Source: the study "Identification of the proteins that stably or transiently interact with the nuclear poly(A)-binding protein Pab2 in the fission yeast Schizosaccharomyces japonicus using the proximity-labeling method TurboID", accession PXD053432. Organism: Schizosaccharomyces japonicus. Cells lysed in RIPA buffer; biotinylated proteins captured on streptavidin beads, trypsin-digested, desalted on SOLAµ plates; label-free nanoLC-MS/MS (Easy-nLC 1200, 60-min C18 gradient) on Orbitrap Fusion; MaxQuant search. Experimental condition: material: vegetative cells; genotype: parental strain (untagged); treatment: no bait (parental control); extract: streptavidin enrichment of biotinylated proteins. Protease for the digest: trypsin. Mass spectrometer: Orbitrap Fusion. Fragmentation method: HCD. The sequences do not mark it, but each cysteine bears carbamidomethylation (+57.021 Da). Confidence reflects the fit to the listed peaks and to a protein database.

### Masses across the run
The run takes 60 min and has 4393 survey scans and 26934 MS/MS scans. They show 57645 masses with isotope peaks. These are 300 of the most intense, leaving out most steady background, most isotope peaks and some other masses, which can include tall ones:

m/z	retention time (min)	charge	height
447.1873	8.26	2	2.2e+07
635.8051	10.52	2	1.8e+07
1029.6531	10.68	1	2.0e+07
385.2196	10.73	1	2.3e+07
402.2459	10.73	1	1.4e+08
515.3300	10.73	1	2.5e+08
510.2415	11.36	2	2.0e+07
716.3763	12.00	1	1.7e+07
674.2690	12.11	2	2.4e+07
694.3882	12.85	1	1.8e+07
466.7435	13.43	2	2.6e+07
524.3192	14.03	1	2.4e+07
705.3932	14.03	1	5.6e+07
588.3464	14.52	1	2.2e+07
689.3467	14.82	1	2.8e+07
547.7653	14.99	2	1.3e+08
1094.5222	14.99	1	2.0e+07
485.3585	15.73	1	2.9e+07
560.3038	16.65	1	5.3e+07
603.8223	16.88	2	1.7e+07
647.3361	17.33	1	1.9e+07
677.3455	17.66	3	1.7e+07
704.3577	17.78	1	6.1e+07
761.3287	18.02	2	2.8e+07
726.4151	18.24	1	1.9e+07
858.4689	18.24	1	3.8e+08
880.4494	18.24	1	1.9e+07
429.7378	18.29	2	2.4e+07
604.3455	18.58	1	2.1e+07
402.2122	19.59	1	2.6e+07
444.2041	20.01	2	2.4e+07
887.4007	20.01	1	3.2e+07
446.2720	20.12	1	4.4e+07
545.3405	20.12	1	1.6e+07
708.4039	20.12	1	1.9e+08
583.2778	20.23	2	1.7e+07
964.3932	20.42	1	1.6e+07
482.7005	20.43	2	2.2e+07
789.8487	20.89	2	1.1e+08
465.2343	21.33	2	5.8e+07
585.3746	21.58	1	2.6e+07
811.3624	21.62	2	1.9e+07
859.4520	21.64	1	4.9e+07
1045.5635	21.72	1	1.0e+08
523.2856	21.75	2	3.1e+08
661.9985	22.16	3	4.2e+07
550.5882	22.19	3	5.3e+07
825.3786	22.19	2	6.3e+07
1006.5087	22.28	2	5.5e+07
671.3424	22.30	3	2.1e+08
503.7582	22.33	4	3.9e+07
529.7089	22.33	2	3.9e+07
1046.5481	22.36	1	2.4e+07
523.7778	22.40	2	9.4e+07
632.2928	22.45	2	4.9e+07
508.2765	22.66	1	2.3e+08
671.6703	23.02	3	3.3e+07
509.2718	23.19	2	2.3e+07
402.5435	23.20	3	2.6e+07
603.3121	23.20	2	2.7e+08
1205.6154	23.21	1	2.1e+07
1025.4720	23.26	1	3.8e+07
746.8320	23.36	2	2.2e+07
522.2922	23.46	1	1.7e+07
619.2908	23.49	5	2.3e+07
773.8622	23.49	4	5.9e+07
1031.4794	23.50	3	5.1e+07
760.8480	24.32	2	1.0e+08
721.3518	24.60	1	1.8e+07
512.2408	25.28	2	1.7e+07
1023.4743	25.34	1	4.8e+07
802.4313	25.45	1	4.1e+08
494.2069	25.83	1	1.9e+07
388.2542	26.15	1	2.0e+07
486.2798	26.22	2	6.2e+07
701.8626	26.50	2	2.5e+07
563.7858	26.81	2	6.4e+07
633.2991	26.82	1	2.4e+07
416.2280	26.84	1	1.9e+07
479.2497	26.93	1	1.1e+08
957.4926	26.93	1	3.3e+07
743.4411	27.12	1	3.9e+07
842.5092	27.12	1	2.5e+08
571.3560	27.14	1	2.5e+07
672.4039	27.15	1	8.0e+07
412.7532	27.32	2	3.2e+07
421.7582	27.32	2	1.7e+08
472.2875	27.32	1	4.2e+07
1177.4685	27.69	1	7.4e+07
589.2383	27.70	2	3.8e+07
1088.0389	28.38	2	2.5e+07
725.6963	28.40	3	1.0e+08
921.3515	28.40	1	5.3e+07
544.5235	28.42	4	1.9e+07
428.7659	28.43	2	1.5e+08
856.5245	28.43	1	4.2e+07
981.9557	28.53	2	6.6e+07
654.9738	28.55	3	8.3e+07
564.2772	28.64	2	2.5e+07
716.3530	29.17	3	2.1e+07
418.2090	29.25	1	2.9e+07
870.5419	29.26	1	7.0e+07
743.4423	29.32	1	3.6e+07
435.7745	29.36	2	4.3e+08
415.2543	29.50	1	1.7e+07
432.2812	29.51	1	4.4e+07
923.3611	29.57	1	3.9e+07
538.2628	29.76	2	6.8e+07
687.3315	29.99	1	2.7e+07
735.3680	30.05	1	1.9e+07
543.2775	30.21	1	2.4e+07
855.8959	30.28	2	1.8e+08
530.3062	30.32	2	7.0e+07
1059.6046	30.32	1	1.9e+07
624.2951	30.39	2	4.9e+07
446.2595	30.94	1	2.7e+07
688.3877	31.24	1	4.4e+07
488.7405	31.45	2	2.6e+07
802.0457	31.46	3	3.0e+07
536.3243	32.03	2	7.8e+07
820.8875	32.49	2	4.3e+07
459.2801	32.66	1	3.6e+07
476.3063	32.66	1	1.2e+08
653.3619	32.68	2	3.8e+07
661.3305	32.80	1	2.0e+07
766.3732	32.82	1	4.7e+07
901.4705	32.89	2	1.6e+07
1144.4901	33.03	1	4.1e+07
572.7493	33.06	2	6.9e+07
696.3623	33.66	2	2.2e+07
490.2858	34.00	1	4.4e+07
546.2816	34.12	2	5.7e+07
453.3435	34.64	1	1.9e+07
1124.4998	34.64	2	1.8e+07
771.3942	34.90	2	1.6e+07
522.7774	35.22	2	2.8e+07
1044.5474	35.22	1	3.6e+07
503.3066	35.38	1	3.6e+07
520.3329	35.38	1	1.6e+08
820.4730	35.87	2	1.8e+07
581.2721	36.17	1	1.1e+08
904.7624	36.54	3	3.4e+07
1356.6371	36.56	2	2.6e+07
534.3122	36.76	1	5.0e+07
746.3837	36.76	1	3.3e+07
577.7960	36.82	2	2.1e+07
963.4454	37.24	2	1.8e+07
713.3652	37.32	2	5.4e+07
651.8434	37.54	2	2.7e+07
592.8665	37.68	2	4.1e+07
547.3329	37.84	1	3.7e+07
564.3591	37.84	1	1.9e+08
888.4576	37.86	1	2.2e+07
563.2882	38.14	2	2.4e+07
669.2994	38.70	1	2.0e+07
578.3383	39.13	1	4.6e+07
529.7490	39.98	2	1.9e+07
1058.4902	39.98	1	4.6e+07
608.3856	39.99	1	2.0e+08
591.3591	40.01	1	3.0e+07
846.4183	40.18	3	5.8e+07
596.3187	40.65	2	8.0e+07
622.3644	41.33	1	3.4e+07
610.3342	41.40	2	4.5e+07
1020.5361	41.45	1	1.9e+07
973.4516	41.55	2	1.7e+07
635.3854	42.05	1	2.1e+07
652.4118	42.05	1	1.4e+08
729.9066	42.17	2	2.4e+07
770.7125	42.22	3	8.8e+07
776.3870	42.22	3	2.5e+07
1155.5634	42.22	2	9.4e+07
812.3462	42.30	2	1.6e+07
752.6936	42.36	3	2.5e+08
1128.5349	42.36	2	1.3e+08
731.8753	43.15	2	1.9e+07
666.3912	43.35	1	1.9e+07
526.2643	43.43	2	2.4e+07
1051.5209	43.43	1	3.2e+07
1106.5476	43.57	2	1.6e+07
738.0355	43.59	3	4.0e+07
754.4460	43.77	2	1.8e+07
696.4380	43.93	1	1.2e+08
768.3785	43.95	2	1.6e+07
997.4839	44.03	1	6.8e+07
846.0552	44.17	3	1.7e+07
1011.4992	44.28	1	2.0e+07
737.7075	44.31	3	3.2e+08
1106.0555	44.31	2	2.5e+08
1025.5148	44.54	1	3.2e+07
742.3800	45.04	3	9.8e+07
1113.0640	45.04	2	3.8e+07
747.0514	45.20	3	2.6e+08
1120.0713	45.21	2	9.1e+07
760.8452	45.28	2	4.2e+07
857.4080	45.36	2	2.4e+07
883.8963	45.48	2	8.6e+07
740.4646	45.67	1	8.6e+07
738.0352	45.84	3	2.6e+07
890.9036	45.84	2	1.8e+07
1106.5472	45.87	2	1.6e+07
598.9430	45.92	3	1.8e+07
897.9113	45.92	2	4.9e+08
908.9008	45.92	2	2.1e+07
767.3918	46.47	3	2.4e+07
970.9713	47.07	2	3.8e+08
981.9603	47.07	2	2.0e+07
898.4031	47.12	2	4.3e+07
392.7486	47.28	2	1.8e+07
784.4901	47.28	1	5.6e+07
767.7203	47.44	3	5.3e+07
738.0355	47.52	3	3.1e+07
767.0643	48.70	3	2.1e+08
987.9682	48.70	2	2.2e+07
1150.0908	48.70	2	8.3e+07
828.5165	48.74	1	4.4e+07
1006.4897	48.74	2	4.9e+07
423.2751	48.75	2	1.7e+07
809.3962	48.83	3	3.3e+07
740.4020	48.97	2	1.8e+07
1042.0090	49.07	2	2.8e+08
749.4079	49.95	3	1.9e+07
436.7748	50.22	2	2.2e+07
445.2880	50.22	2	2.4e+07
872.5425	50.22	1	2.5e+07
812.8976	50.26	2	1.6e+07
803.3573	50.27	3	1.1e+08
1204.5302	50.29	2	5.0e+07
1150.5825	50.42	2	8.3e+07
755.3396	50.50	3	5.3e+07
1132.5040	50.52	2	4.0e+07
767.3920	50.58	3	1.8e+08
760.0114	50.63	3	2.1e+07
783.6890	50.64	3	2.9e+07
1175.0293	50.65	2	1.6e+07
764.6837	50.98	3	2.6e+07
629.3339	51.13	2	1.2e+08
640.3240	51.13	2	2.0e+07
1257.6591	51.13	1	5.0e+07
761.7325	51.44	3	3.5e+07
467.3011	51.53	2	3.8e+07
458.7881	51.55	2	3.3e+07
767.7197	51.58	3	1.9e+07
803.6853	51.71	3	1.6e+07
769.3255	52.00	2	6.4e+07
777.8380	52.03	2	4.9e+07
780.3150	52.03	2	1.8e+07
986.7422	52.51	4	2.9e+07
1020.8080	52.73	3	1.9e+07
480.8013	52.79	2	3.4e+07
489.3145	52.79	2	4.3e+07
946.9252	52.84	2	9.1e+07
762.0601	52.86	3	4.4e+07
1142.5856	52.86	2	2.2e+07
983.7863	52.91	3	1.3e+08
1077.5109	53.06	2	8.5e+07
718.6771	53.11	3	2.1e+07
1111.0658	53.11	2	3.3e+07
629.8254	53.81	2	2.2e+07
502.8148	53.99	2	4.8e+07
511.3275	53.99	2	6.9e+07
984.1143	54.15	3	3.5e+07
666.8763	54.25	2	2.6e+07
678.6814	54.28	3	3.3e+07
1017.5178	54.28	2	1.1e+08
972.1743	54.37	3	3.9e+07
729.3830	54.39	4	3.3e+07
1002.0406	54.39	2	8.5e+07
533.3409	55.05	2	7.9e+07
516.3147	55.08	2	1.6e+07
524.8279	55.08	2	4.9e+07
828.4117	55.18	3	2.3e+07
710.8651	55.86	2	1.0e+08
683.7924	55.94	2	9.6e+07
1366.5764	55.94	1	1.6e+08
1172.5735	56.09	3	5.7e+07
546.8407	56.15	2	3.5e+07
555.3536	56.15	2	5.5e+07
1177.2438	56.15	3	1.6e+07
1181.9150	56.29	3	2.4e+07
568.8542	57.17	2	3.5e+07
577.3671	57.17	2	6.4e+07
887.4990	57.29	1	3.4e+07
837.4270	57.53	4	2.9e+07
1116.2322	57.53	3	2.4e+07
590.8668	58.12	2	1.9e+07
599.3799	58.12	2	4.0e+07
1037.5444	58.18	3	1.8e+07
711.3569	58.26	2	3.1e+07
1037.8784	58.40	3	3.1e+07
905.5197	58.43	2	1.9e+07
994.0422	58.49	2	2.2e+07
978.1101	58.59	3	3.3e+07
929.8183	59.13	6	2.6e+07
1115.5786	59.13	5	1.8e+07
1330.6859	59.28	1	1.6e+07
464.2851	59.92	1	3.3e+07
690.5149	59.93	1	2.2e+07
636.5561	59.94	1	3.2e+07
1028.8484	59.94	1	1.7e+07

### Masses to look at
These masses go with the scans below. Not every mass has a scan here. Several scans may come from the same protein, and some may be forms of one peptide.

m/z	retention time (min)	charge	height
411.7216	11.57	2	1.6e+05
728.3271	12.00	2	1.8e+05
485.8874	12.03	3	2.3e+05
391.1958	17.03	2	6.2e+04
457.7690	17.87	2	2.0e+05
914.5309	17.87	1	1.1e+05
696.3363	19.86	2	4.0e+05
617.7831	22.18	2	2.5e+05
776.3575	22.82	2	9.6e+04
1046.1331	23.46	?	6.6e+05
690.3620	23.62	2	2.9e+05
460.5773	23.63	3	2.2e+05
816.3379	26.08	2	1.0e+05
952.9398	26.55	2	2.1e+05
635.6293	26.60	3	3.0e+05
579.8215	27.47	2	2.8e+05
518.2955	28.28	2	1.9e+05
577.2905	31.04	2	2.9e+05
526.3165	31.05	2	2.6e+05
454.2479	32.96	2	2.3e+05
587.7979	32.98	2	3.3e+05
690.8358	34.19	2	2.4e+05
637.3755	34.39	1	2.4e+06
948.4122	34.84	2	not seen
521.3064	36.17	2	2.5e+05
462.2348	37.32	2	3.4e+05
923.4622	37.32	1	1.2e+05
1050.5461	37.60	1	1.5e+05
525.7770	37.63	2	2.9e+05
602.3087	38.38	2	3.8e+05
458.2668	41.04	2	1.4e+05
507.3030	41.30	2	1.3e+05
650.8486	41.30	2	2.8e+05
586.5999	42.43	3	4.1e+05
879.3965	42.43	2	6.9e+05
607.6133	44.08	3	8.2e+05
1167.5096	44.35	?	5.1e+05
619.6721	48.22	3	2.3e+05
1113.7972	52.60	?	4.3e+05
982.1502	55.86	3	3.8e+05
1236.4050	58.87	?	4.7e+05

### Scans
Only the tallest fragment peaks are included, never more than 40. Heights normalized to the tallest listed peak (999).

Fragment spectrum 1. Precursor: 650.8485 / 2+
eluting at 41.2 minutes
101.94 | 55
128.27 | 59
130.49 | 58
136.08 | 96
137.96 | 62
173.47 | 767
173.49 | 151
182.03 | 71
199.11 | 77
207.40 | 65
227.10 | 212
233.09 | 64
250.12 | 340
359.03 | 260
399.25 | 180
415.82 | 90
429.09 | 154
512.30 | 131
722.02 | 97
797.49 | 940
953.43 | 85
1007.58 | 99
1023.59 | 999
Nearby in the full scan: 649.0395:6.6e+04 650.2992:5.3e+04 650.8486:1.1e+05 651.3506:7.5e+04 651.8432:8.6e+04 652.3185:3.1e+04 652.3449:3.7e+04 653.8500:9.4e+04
Proposed sequence: NYPEPGLIIER, 0.50
From: Isoleucine--tRNA ligase, cytoplasmic (irs1, B6K4I4), if the peptide is right
What each peak is: 136.08: Imm-Y | 199.11: int(PE-CO) | 227.10: int(PE) | 250.12: a2 | 399.25: y7(2+) | 512.30: y9(2+) | 797.49: y7 | 1023.59: y9

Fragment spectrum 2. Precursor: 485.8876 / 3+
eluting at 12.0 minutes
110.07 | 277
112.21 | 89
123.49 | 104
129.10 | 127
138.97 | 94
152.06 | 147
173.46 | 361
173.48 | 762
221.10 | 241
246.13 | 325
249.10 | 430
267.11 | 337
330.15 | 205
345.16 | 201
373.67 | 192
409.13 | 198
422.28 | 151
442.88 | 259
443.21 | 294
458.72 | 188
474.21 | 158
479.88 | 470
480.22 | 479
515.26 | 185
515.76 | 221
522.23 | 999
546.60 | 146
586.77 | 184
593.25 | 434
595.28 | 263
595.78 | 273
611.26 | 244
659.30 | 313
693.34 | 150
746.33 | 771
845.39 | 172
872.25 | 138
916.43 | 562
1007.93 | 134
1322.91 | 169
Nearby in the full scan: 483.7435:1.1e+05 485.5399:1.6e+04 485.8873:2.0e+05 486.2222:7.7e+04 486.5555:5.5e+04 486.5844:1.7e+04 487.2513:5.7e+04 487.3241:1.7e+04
Proposed sequence: EHCIAVSHGCTGK, 0.99
From: Argininosuccinate synthase (arg12, B6K771)
What each peak is: 110.07: Imm-H | 129.10: y1-H2O | 249.10: b2-H2O | 267.11: b2 | 330.15: y6(2+) | 345.16: int(CIA) | 373.67: y7(2+) | 409.13: b3-H2O | 442.88: y12(3+) | 443.21: y12(3+) 13C | 458.72: y9(2+) | 479.88: prec-H2O(3+) | 480.22: prec-NH3(3+) | 515.26: y10(2+) | 515.76: y10(2+) 13C | 522.23: y5 | 586.77: y11-NH3(2+) | 593.25: b5-H2O | 595.28: y11(2+) | 595.78: y11(2+) 13C | 611.26: b5 | 659.30: y6 | 746.33: y7 | 845.39: y8 | 916.43: y9

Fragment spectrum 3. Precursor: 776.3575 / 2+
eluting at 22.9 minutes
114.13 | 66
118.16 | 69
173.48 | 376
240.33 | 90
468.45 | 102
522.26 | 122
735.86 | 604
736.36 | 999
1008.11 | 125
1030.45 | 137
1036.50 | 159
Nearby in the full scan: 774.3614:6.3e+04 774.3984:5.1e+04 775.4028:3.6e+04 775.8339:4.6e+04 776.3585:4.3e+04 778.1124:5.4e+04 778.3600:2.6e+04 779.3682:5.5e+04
Proposed sequence: YSQHSADQLPYDK, 0.60
From: Ribosome biogenesis ATPase (SJAG_00599, B6JW30), if the peptide is right
What each peak is: 522.26: y4 | 1030.45: b9 | 1036.50: y9

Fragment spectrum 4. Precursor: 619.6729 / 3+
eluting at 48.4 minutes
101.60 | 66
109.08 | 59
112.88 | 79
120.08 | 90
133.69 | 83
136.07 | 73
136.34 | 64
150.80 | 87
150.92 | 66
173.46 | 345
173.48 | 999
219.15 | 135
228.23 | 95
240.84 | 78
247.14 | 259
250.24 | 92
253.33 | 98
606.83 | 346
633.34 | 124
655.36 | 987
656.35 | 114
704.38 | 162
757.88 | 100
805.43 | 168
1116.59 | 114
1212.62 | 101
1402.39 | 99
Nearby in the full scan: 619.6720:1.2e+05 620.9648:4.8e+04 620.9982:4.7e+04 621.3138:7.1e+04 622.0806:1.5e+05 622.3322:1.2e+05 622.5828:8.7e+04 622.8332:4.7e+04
Proposed sequence: unknown

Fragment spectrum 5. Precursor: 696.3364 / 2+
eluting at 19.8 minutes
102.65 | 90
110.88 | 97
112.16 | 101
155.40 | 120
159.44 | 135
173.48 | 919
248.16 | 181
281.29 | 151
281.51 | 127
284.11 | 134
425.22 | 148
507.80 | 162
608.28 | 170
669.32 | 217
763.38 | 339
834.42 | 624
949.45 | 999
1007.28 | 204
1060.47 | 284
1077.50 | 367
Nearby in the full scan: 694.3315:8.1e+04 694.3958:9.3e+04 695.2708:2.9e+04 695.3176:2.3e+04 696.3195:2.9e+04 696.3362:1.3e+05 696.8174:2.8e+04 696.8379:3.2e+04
Proposed sequence: AAATQDASVDDVTK, 0.90
From: Ribosome biogenesis ATPase (SJAG_00599, B6JW30)
What each peak is: 248.16: y2 | 425.22: b5-H2O | 763.38: y7 | 834.42: y8 | 949.45: y9 | 1060.47: y10-NH3 | 1077.50: y10

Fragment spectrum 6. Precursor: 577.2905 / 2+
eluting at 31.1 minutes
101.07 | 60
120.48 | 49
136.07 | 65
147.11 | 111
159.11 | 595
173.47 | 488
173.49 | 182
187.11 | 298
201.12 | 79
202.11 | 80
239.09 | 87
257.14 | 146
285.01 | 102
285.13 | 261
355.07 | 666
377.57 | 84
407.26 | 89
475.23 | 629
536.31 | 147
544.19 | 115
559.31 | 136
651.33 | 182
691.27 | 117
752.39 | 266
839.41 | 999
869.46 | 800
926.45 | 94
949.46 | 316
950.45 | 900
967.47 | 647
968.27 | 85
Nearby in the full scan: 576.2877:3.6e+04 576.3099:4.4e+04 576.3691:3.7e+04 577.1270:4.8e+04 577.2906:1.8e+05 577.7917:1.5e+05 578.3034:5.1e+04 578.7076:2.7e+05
Proposed sequence: SVQSTDEFLK, 0.99
From: Isoleucine--tRNA ligase, cytoplasmic (irs1, B6K4I4)
What each peak is: 101.07: Imm-Q | 147.11: y1 | 159.11: a2 | 187.11: b2 | 407.26: y3 | 475.23: y8-H2O(2+) | 536.31: y4 | 651.33: y5 | 752.39: y6 | 839.41: y7 | 949.46: y8-H2O | 950.45: y8-NH3 | 967.47: y8

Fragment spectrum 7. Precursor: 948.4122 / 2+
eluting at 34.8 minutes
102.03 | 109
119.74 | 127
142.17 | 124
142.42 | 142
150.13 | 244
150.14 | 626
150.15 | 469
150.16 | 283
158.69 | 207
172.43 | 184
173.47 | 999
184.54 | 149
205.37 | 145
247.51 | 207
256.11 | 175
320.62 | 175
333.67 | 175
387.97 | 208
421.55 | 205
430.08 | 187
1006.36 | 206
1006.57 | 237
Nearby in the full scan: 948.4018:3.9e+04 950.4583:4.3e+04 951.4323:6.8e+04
Proposed sequence: unidentified

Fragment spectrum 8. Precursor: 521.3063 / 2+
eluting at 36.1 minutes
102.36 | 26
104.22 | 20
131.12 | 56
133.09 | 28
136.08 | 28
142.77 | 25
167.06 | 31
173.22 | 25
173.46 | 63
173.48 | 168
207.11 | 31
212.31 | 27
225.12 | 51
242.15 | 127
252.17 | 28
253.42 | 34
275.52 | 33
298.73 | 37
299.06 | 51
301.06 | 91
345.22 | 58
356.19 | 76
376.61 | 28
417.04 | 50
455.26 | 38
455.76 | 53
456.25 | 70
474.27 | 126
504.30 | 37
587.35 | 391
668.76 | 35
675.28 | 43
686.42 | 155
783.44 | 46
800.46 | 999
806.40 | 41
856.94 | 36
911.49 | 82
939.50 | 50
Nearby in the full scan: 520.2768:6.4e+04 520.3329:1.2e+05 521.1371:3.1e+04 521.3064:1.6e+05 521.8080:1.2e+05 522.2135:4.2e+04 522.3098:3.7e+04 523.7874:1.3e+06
Proposed sequence: LQNVIELGR, 0.99
From: Isoleucine--tRNA ligase, cytoplasmic (irs1, B6K4I4)
What each peak is: 225.12: b2-NH3 | 242.15: b2 | 345.22: y3 | 356.19: b3 | 455.26: b4 | 455.76: y8-H2O(2+) | 456.25: y4-H2O | 474.27: y4 | 587.35: y5 | 686.42: y6 | 783.44: y7-NH3 | 800.46: y7 | 911.49: y8-NH3

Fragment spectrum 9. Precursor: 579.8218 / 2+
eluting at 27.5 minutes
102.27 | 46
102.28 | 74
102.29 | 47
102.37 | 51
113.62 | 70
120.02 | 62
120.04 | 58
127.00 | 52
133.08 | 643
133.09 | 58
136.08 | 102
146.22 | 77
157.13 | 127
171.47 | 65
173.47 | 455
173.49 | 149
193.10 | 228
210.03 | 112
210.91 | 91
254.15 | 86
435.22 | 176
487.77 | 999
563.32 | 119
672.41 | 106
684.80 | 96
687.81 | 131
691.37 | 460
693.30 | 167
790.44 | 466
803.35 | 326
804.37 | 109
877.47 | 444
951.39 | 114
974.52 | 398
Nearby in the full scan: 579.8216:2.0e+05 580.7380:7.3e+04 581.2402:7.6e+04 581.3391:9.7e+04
Proposed sequence: ALPSVTSEQVK, 0.90
From: Isoleucine--tRNA ligase, cytoplasmic (irs1, B6K4I4)
What each peak is: 157.13: a2 | 487.77: y9(2+) | 691.37: y6 | 790.44: y7 | 877.47: y8 | 974.52: y9

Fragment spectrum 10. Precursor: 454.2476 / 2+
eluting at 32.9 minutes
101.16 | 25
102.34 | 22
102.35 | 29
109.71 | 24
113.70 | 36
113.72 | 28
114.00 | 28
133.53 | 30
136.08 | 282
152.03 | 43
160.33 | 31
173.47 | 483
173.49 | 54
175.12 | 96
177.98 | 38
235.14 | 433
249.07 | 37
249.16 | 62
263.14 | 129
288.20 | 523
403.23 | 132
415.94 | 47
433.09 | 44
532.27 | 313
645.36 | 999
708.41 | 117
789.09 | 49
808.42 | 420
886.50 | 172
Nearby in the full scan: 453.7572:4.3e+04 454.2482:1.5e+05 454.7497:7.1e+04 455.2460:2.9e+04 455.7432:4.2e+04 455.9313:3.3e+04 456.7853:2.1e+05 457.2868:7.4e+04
Proposed sequence: VYIEDLR, 0.99
From: Argininosuccinate synthase (arg12, B6K771)
What each peak is: 136.08: Imm-Y | 175.12: y1 | 235.14: a2 | 263.14: b2 | 288.20: y2 | 403.23: y3 | 532.27: y4 | 645.36: y5 | 808.42: y6

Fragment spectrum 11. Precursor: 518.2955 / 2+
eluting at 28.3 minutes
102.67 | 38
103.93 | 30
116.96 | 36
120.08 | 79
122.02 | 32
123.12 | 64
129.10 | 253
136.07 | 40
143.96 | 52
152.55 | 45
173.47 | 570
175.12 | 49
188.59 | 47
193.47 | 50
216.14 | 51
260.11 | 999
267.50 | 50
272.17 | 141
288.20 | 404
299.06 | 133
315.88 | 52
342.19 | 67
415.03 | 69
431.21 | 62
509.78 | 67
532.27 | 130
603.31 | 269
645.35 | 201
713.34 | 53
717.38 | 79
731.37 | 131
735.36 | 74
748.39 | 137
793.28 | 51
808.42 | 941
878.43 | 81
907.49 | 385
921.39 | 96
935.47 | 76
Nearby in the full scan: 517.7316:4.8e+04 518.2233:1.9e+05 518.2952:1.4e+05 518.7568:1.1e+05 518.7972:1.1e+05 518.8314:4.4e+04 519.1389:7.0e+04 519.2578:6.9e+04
Relative to scan 10, the neutral mass is about 128.10 Da heavier. The peaks in common include scan 10's y1, y2, y4, y5 and y6.
Proposed sequence: KVYIEDLR, 0.99
From: Argininosuccinate synthase (arg12, B6K771)
What each peak is: 136.07: Imm-Y | 175.12: y1 | 288.20: y2 | 509.78: prec-NH3(2+) | 532.27: y4 | 645.35: y5 | 731.37: b6-NH3 | 748.39: b6 | 808.42: y6 | 907.49: y7

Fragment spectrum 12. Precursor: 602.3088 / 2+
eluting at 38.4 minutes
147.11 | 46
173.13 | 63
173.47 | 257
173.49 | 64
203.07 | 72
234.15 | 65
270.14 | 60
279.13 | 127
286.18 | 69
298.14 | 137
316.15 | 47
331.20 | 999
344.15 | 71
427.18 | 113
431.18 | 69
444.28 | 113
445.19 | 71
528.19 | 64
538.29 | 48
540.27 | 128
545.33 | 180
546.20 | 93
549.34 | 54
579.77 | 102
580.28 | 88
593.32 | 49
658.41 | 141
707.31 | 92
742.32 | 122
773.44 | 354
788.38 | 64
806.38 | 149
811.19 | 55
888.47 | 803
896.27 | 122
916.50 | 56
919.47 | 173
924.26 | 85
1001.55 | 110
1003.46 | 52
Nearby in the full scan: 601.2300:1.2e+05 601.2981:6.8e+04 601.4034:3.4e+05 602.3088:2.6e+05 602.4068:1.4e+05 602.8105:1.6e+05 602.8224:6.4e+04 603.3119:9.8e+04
Proposed sequence: DSIDDITIPSK, 0.99
From: Isoleucine--tRNA ligase, cytoplasmic (irs1, B6K4I4)
What each peak is: 147.11: y1 | 203.07: b2 | 234.15: y2 | 298.14: b3-H2O | 316.15: b3 | 331.20: y3 | 344.15: int(IDD) | 431.18: b4 | 444.28: y4 | 445.19: int(DDIT) | 528.19: b5-H2O | 545.33: y5 | 546.20: b5 | 658.41: y6 | 742.32: b7-H2O | 773.44: y7 | 888.47: y8 | 1001.55: y9

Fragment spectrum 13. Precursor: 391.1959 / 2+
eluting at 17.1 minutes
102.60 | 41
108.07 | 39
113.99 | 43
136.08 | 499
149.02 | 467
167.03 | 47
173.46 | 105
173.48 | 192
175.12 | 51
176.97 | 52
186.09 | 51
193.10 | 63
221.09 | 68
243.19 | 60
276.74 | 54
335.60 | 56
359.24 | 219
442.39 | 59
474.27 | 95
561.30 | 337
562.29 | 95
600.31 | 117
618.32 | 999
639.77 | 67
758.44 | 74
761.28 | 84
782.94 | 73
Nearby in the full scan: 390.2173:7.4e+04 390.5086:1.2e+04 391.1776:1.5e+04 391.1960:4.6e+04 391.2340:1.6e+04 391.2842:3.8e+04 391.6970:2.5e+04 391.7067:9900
Proposed sequence: YGSDALR, 0.99
From: Isoleucine--tRNA ligase, cytoplasmic (irs1, B6K4I4)
What each peak is: 136.08: Imm-Y | 175.12: y1 | 193.10: a2 | 221.09: b2 | 359.24: y3 | 474.27: y4 | 561.30: y5 | 600.31: y6-H2O | 618.32: y6

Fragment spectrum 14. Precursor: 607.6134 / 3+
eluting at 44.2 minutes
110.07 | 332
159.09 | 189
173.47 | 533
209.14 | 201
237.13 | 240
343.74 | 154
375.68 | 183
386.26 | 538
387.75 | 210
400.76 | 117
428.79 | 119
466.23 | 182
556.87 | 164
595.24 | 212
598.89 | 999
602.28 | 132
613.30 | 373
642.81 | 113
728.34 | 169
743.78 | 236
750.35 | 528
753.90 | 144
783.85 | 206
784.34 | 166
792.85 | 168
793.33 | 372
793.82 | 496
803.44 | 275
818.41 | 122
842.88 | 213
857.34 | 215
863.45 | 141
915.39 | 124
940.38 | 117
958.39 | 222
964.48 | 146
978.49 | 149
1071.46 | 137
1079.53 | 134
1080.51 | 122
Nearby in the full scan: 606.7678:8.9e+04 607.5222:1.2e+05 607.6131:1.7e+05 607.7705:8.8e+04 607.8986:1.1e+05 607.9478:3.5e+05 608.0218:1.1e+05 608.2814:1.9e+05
Proposed sequence: HVEGDGFDTIHFFGDK, 0.99
From: Phosphomannomutase (pmm1, B6K160)
What each peak is: 110.07: Imm-H | 209.14: a2 | 237.13: b2 | 375.68: y6(2+) | 466.23: y4 | 595.24: b6 | 613.30: y5 | 728.34: y13(2+) | 750.35: y6 | 783.85: y14-H2O(2+) | 784.34: y14-NH3(2+) | 792.85: y14(2+) | 857.34: b8 | 863.45: y7 | 940.38: b9-H2O | 958.39: b9 | 964.48: y8 | 1071.46: b10 | 1079.53: y9

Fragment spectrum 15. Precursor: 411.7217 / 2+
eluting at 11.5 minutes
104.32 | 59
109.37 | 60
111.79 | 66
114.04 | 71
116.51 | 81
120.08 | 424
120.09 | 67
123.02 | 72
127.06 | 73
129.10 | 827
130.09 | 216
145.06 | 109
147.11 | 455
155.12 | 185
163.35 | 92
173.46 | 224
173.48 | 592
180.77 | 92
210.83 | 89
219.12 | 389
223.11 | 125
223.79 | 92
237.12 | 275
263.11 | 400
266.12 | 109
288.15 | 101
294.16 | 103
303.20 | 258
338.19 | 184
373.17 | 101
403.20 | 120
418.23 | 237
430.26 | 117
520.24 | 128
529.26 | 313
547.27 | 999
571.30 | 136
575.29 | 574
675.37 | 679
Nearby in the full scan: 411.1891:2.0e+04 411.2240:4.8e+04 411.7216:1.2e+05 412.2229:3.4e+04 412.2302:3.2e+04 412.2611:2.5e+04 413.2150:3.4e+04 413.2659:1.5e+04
Proposed sequence: FKEDGVK, 0.90
From: Isoleucine--tRNA ligase, cytoplasmic (irs1, B6K4I4)
What each peak is: 120.08: Imm-F | 129.10: y1-H2O | 130.09: y1-NH3 | 147.11: y1 | 303.20: y3 | 338.19: y6(2+) | 373.17: int(KED) | 403.20: prec-NH3(2+) | 418.23: y4 | 520.24: b4 | 529.26: y5-H2O | 547.27: y5 | 675.37: y6

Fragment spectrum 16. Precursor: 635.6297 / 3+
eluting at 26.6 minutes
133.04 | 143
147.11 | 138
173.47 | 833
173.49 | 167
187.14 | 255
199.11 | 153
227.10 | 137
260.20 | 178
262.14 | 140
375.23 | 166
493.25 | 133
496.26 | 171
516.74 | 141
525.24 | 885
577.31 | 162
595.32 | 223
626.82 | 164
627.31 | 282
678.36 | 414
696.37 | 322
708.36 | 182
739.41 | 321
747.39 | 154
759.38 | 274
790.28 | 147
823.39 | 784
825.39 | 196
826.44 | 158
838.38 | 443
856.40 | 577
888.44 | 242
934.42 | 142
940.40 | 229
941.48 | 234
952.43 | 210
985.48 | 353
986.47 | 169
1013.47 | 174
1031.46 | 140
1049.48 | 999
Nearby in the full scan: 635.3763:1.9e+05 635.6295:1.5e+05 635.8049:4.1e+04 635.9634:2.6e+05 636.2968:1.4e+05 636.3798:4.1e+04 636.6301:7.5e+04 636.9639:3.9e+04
Proposed sequence: TIGHSVTCPEDTM(ox)AELK, 0.99
From: Phosphomannomutase (pmm1, B6K160)
What each peak is: 133.04: Imm-C(cam) | 147.11: y1 | 187.14: a2 | 199.11: int(PE-CO) | 227.10: int(PE) | 260.20: y2 | 496.26: b5 | 516.74: y9-NH3(2+) | 525.24: y9(2+) | 577.31: b6-H2O | 595.32: b6 | 678.36: b7-H2O | 696.37: b7 | 708.36: y6 | 823.39: y7 | 838.38: b8-H2O | 856.40: b8 | 934.42: y8-H2O | 952.43: y8 | 985.48: y9-CH4SO | 1031.46: y9-H2O | 1049.48: y9

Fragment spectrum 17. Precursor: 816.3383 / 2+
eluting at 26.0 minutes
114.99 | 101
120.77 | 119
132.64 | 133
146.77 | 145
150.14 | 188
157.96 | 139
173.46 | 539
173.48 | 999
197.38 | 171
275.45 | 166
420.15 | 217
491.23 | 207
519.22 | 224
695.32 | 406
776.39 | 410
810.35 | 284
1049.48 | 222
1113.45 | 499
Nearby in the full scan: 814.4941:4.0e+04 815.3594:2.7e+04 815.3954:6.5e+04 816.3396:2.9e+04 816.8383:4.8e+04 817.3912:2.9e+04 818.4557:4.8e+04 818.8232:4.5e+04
Proposed sequence: SM(ox)ANVSTDDPM(ox)FER, 0.90
From: Ribosome biogenesis ATPase (SJAG_00599, B6JW30)
What each peak is: 420.15: b4 | 491.23: a5 | 519.22: b5 | 695.32: y5 | 810.35: y6 | 1113.45: y9

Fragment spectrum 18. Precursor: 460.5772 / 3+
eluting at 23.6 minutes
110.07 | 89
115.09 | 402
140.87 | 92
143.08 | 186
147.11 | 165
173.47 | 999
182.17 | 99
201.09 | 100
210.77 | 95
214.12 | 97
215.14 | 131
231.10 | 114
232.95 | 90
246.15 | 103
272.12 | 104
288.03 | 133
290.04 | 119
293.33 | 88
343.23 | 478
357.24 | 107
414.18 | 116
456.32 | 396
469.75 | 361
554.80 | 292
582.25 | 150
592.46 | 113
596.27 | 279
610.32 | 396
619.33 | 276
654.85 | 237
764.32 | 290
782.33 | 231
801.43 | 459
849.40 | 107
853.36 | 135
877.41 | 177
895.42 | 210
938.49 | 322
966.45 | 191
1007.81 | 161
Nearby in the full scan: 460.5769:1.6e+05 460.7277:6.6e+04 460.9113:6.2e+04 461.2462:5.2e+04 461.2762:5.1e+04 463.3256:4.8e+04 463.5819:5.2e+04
Proposed sequence: AAEAVHTEDIPVK, 0.99
From: Eukaryotic translation initiation factor 2 subunit alpha (tif211, B6K4R7)
What each peak is: 110.07: Imm-H | 115.09: a2 | 143.08: b2 | 147.11: y1 | 201.09: int(AE) | 231.10: int(TE) | 272.12: b3 | 343.23: y3 | 456.32: y4 | 469.75: y8(2+) | 554.80: y10(2+) | 610.32: y11-H2O(2+) | 619.33: y11(2+) | 654.85: y12(2+) | 801.43: y7 | 938.49: y8

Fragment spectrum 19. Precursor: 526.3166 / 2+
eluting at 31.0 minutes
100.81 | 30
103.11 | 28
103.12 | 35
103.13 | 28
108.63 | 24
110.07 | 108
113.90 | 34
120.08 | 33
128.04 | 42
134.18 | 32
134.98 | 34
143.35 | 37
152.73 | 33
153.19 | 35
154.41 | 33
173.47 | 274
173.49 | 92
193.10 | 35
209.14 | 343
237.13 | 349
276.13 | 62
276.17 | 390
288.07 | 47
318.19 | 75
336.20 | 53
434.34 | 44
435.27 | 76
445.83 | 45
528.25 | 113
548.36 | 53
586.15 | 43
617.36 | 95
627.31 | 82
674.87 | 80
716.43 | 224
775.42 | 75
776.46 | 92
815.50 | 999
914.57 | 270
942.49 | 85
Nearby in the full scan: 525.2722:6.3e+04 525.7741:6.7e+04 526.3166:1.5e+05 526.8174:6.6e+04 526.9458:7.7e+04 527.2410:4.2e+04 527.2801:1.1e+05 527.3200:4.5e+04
Proposed sequence: HVVVLLDTR, 0.99
From: Isoleucine--tRNA ligase, cytoplasmic (irs1, B6K4I4)
What each peak is: 110.07: Imm-H | 209.14: a2 | 237.13: b2 | 276.17: y2 | 318.19: b3-H2O | 336.20: b3 | 435.27: b4 | 548.36: b5 | 617.36: y5 | 716.43: y6 | 776.46: b7 | 815.50: y7 | 914.57: y8

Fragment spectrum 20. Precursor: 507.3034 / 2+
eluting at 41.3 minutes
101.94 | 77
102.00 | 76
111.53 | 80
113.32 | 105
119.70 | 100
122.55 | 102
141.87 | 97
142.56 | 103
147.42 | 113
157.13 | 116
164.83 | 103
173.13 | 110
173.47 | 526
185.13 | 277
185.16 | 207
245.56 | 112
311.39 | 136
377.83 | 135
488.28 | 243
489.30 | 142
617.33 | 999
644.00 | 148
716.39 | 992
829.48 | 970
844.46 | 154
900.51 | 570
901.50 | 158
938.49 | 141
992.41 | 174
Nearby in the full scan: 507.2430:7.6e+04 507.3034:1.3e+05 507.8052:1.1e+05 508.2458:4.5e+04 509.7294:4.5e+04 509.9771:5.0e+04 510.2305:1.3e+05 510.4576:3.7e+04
Proposed sequence: IAIVELAER, 0.99
From: Sugar phosphate phosphatase (SJAG_04242, B6K6B4)
What each peak is: 157.13: a2 | 185.13: b2 | 488.28: y4 | 617.33: y5 | 716.39: y6 | 829.48: y7 | 900.51: y8

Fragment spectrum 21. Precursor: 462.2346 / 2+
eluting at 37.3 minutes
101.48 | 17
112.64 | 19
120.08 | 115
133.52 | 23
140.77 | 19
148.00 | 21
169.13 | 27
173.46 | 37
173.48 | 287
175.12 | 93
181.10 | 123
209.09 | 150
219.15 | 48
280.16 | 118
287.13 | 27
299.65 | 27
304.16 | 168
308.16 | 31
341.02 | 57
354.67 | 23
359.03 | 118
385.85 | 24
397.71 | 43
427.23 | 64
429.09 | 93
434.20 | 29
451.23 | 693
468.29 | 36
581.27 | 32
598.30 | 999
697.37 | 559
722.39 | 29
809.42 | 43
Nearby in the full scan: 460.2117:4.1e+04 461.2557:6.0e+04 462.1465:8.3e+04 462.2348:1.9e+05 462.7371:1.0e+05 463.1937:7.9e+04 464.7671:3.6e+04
Proposed sequence: EPVFFER, 0.99
From: Argininosuccinate synthase (arg12, B6K771)
What each peak is: 120.08: Imm-F | 175.12: y1 | 209.09: b2-H2O | 287.13: y2-NH3 | 299.65: y4(2+) | 304.16: y2 | 308.16: b3-H2O | 397.71: y6(2+) | 434.20: y3-NH3 | 451.23: y3 | 581.27: y4-NH3 | 598.30: y4 | 697.37: y5

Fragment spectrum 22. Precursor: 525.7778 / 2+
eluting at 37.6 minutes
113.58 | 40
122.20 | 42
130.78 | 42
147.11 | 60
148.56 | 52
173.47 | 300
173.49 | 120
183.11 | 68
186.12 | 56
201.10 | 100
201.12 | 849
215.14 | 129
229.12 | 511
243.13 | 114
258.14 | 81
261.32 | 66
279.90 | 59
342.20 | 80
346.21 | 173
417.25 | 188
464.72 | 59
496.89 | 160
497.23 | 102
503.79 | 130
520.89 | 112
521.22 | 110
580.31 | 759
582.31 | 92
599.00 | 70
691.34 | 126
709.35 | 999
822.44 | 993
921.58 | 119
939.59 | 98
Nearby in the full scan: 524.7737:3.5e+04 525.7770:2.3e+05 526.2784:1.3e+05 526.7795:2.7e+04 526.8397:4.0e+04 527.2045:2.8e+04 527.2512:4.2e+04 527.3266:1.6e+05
Proposed sequence: DLLEYAAQK, 0.99
From: Argininosuccinate synthase (arg12, B6K771)
What each peak is: 147.11: y1 | 201.12: a2 | 215.14: int(LE-CO) | 229.12: b2 | 243.13: int(LE) | 258.14: y2-NH3 | 342.20: b3 | 346.21: y3 | 417.25: y4 | 580.31: y5 | 691.34: y6-H2O | 709.35: y6 | 822.44: y7

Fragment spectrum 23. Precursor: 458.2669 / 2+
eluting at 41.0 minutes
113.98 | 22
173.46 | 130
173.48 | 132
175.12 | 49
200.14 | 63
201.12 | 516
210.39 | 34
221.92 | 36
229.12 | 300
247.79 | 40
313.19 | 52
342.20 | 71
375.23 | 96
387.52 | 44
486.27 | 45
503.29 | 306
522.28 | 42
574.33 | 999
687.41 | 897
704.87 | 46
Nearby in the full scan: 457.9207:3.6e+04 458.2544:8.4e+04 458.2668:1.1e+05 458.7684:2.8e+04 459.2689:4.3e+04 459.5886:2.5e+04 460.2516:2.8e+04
Proposed sequence: DLLAQISR, 0.99
From: Eukaryotic translation initiation factor 2 subunit alpha (tif211, B6K4R7)
What each peak is: 175.12: y1 | 201.12: a2 | 229.12: b2 | 313.19: int(LAQ) | 342.20: b3 | 375.23: y3 | 486.27: y4-NH3 | 503.29: y4 | 574.33: y5 | 687.41: y6

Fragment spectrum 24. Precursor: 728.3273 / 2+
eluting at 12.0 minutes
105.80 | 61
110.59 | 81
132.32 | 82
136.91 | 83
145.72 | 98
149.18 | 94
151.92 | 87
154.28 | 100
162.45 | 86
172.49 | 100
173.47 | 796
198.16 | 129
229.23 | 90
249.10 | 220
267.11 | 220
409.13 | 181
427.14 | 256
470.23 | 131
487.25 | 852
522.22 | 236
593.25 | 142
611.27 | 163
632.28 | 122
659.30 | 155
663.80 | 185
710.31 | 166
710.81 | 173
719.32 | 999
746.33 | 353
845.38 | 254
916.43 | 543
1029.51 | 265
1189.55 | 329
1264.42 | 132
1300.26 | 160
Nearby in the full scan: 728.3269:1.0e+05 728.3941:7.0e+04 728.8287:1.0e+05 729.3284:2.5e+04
The same neutral mass as scan 2, in a different charge state and at about the same time. The peaks in common include scan 2's b2, b5, y6, y7, y8 and y9.
Proposed sequence: EHCIAVSHGCTGK, 0.99
From: Argininosuccinate synthase (arg12, B6K771)
What each peak is: 249.10: b2-H2O | 267.11: b2 | 409.13: b3-H2O | 427.14: b3 | 522.22: b4-H2O | 593.25: b5-H2O | 611.27: b5 | 659.30: y6 | 663.80: y12(2+) | 719.32: prec-H2O(2+) | 746.33: y7 | 845.38: y8 | 916.43: y9 | 1029.51: y10 | 1189.55: y11

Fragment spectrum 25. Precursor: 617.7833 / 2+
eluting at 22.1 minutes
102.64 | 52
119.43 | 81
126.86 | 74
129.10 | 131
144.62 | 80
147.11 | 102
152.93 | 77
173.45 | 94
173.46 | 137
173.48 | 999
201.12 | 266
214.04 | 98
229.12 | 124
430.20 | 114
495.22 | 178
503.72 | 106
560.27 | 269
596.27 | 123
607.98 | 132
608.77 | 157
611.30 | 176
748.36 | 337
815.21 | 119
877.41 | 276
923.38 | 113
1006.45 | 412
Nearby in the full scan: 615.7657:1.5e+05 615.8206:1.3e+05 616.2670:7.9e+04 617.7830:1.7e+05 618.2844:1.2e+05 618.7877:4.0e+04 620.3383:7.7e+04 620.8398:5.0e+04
Proposed sequence: DLEEHDTTFK, 0.99
From: Ribosome biogenesis ATPase (SJAG_00599, B6JW30)
What each peak is: 129.10: y1-H2O | 147.11: y1 | 201.12: a2 | 229.12: b2 | 430.20: y7-H2O(2+) | 503.72: y8(2+) | 560.27: y9(2+) | 608.77: prec-H2O(2+) | 611.30: y5 | 748.36: y6 | 877.41: y7 | 923.38: b8-H2O | 1006.45: y8

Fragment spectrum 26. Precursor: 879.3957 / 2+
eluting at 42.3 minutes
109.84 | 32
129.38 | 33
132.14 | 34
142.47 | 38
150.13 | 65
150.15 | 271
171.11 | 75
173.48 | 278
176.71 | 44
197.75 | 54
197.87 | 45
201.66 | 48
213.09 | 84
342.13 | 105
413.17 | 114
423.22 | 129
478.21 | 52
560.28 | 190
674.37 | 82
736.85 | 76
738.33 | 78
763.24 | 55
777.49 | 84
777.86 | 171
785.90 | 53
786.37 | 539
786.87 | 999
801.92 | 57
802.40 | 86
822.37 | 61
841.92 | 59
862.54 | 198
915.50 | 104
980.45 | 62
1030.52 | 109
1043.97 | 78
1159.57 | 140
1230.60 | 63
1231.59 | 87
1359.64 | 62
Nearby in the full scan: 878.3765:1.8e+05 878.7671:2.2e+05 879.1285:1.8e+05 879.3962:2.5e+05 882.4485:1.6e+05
Proposed sequence: DAPDEAEDLEIHFEK, 0.99
From: Argininosuccinate synthase (arg12, B6K771)
What each peak is: 342.13: int(PDE) | 413.17: int(APDE) | 423.22: y3 | 560.28: y4 | 777.86: y13-NH3(2+) | 786.37: y13(2+) | 786.87: y13(2+) 13C | 802.40: y6 | 915.50: y7 | 1030.52: y8 | 1159.57: y9 | 1230.60: y10 | 1359.64: y11

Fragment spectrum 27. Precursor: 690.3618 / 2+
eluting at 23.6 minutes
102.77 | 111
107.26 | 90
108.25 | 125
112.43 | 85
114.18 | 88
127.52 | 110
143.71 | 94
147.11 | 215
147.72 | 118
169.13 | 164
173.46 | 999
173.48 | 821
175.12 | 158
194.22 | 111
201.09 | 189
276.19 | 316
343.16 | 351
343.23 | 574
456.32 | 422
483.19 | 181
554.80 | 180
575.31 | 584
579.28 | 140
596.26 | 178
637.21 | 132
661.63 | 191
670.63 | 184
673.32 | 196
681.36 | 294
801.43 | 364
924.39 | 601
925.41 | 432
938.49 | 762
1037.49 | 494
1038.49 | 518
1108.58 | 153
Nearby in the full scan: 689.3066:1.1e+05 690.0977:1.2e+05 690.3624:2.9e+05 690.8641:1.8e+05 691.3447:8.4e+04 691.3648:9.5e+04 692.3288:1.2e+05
Same neutral mass as scan 18, in a different charge state and at about the same time. The peaks in common include that scan's y1, y3, y4, y7, y8 and y10(2+).
Proposed sequence: AAEAVHTEDIPVK, 0.99
From: Eukaryotic translation initiation factor 2 subunit alpha (tif211, B6K4R7)
What each peak is: 147.11: y1 | 201.09: int(AE) | 343.16: b4 | 343.23: y3 | 456.32: y4 | 554.80: y10(2+) | 579.28: b6 | 681.36: prec-H2O(2+) | 801.43: y7 | 924.39: b9 | 938.49: y8 | 1037.49: b10 | 1038.49: b10 13C | 1108.58: y10

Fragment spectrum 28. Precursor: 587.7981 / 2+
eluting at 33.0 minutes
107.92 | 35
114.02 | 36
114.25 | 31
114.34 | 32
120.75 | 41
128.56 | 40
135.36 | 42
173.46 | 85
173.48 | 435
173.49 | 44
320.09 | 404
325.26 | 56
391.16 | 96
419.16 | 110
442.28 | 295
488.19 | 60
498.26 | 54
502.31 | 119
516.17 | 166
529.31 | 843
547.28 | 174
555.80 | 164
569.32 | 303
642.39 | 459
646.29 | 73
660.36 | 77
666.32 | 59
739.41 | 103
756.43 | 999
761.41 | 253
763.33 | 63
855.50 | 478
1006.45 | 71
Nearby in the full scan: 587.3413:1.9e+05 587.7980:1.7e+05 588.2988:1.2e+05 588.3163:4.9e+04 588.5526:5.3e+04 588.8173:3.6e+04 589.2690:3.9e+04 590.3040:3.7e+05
Proposed sequence: N(deam)GM(ox)VNISPIGR, 0.98
From: Phosphomannomutase (pmm1, B6K160)
What each peak is: 320.09: b3 | 391.16: a4 | 419.16: b4 | 442.28: y4 | 516.17: b5-NH3 | 529.31: y5 | 555.80: prec-CH4SO(2+) | 642.39: y6 | 646.29: b6 | 739.41: y7-NH3 | 756.43: y7 | 855.50: y8

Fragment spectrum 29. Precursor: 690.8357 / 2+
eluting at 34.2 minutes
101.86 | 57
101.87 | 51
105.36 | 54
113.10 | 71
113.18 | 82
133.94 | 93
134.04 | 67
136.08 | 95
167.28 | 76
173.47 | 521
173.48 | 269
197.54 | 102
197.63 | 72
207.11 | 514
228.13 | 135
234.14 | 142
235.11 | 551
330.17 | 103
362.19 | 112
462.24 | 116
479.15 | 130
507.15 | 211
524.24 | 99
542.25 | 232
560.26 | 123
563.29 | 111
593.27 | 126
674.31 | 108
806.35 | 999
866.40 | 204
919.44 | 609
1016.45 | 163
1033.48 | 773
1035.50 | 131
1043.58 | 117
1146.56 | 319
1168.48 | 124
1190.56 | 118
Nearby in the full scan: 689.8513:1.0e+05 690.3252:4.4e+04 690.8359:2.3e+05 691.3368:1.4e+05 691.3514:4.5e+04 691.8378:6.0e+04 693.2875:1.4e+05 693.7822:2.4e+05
Proposed sequence: AYLNIDENDVSK, 0.90
From: Isoleucine--tRNA ligase, cytoplasmic (irs1, B6K4I4)
What each peak is: 136.08: Imm-Y | 207.11: a2 | 228.13: int(LN) | 234.14: y2 | 235.11: b2 | 462.24: b4 | 674.31: y6-NH3 | 806.35: y7 | 919.44: y8 | 1016.45: y9-NH3 | 1033.48: y9 | 1146.56: y10

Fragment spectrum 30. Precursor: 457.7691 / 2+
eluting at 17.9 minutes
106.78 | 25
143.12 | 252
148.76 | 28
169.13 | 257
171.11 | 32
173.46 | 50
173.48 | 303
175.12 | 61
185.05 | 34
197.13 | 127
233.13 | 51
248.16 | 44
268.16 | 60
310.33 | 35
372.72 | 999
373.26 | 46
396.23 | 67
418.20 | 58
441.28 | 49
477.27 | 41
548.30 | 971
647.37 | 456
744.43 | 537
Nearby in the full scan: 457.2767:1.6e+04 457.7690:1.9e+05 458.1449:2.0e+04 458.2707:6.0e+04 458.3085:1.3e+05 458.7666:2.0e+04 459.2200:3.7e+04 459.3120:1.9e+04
Proposed sequence: GIPVAQTTK, 0.99
From: Argininosuccinate synthase (arg12, B6K771)
What each peak is: 143.12: a2 | 169.13: int(PV-CO) | 171.11: b2 | 197.13: int(PV) | 248.16: y2 | 268.16: b3 | 372.72: y7(2+) | 396.23: int(PVAQ) | 477.27: y4 | 548.30: y5 | 647.37: y6 | 744.43: y7

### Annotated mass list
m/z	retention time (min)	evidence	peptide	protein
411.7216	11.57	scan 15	FKEDGVK	irs1
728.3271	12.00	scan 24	EHCIAVSHGCTGK	arg12
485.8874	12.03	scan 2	EHCIAVSHGCTGK	arg12
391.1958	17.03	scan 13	YGSDALR	irs1
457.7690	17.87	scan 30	GIPVAQTTK	arg12
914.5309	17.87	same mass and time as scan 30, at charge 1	GIPVAQTTK	arg12
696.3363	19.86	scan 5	AAATQDASVDDVTK	Ribosome biogenesis ATPase (B6JW30)
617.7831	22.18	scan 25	DLEEHDTTFK	Ribosome biogenesis ATPase (B6JW30)
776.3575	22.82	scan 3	YSQHSADQLPYDK (uncertain)	Ribosome biogenesis ATPase (B6JW30), if the peptide is right
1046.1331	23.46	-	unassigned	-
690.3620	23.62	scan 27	AAEAVHTEDIPVK	tif211
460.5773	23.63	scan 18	AAEAVHTEDIPVK	tif211
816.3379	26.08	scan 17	SM(ox)ANVSTDDPM(ox)FER	Ribosome biogenesis ATPase (B6JW30)
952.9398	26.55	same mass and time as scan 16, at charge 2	TIGHSVTCPEDTM(ox)AELK	pmm1
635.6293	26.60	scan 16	TIGHSVTCPEDTM(ox)AELK	pmm1
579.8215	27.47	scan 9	ALPSVTSEQVK	irs1
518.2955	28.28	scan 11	KVYIEDLR	arg12
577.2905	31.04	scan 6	SVQSTDEFLK	irs1
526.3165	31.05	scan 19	HVVVLLDTR	irs1
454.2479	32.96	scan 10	VYIEDLR	arg12
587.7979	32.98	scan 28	N(deam)GM(ox)VNISPIGR	pmm1
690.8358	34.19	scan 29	AYLNIDENDVSK	irs1
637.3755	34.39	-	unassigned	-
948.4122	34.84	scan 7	unassigned	-
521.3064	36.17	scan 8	LQNVIELGR	irs1
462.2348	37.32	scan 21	EPVFFER	arg12
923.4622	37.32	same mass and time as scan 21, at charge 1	EPVFFER	arg12
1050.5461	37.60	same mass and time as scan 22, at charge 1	DLLEYAAQK	arg12
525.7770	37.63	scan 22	DLLEYAAQK	arg12
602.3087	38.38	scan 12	DSIDDITIPSK	irs1
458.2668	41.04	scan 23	DLLAQISR	tif211
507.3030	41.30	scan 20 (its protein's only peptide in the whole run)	IAIVELAER	Sugar phosphate phosphatase (B6K6B4) (rests on one peptide)
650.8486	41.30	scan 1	NYPEPGLIIER (only a guess)	irs1, if the peptide is right
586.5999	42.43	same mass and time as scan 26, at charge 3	DAPDEAEDLEIHFEK	arg12
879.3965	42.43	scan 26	DAPDEAEDLEIHFEK	arg12
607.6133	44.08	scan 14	HVEGDGFDTIHFFGDK	pmm1
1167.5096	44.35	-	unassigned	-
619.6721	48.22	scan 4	unassigned	-
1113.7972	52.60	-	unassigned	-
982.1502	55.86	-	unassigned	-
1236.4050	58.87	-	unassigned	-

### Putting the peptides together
- Scans 2, 10, 11, 21, 22, 24, 26 and 30: 7 peptides of Argininosuccinate synthase (arg12, B6K771). These scans cover residues 60-67, 111-123, 149-155, 161-178 and 217-231 of its 411 residues.
- Scans 5, 17 and 25: 3 peptides of Ribosome biogenesis ATPase (SJAG_00599, B6JW30). These scans cover residues 36-63 and 606-615 of its 620 residues. Scan 3 may belong here too.
- Scans 6, 8, 9, 12, 13, 15, 19 and 29: 8 peptides of Isoleucine--tRNA ligase, cytoplasmic (irs1, B6K4I4). These scans cover residues 498-508, 615-621, 637-643, 782-793, 820-828, 910-920, 945-954 and 960-968 of its 1063 residues. Scan 1 may belong here too.
- Scans 14, 16 and 28: 3 peptides of Phosphomannomutase (pmm1, B6K160). These scans cover residues 135-145, 206-221 and 237-253 of its 258 residues.
- Scans 18, 23 and 27: 2 peptides of Eukaryotic translation initiation factor 2 subunit alpha (tif211, B6K4R7). These scans cover residues 169-176 and 208-220 of its 307 residues.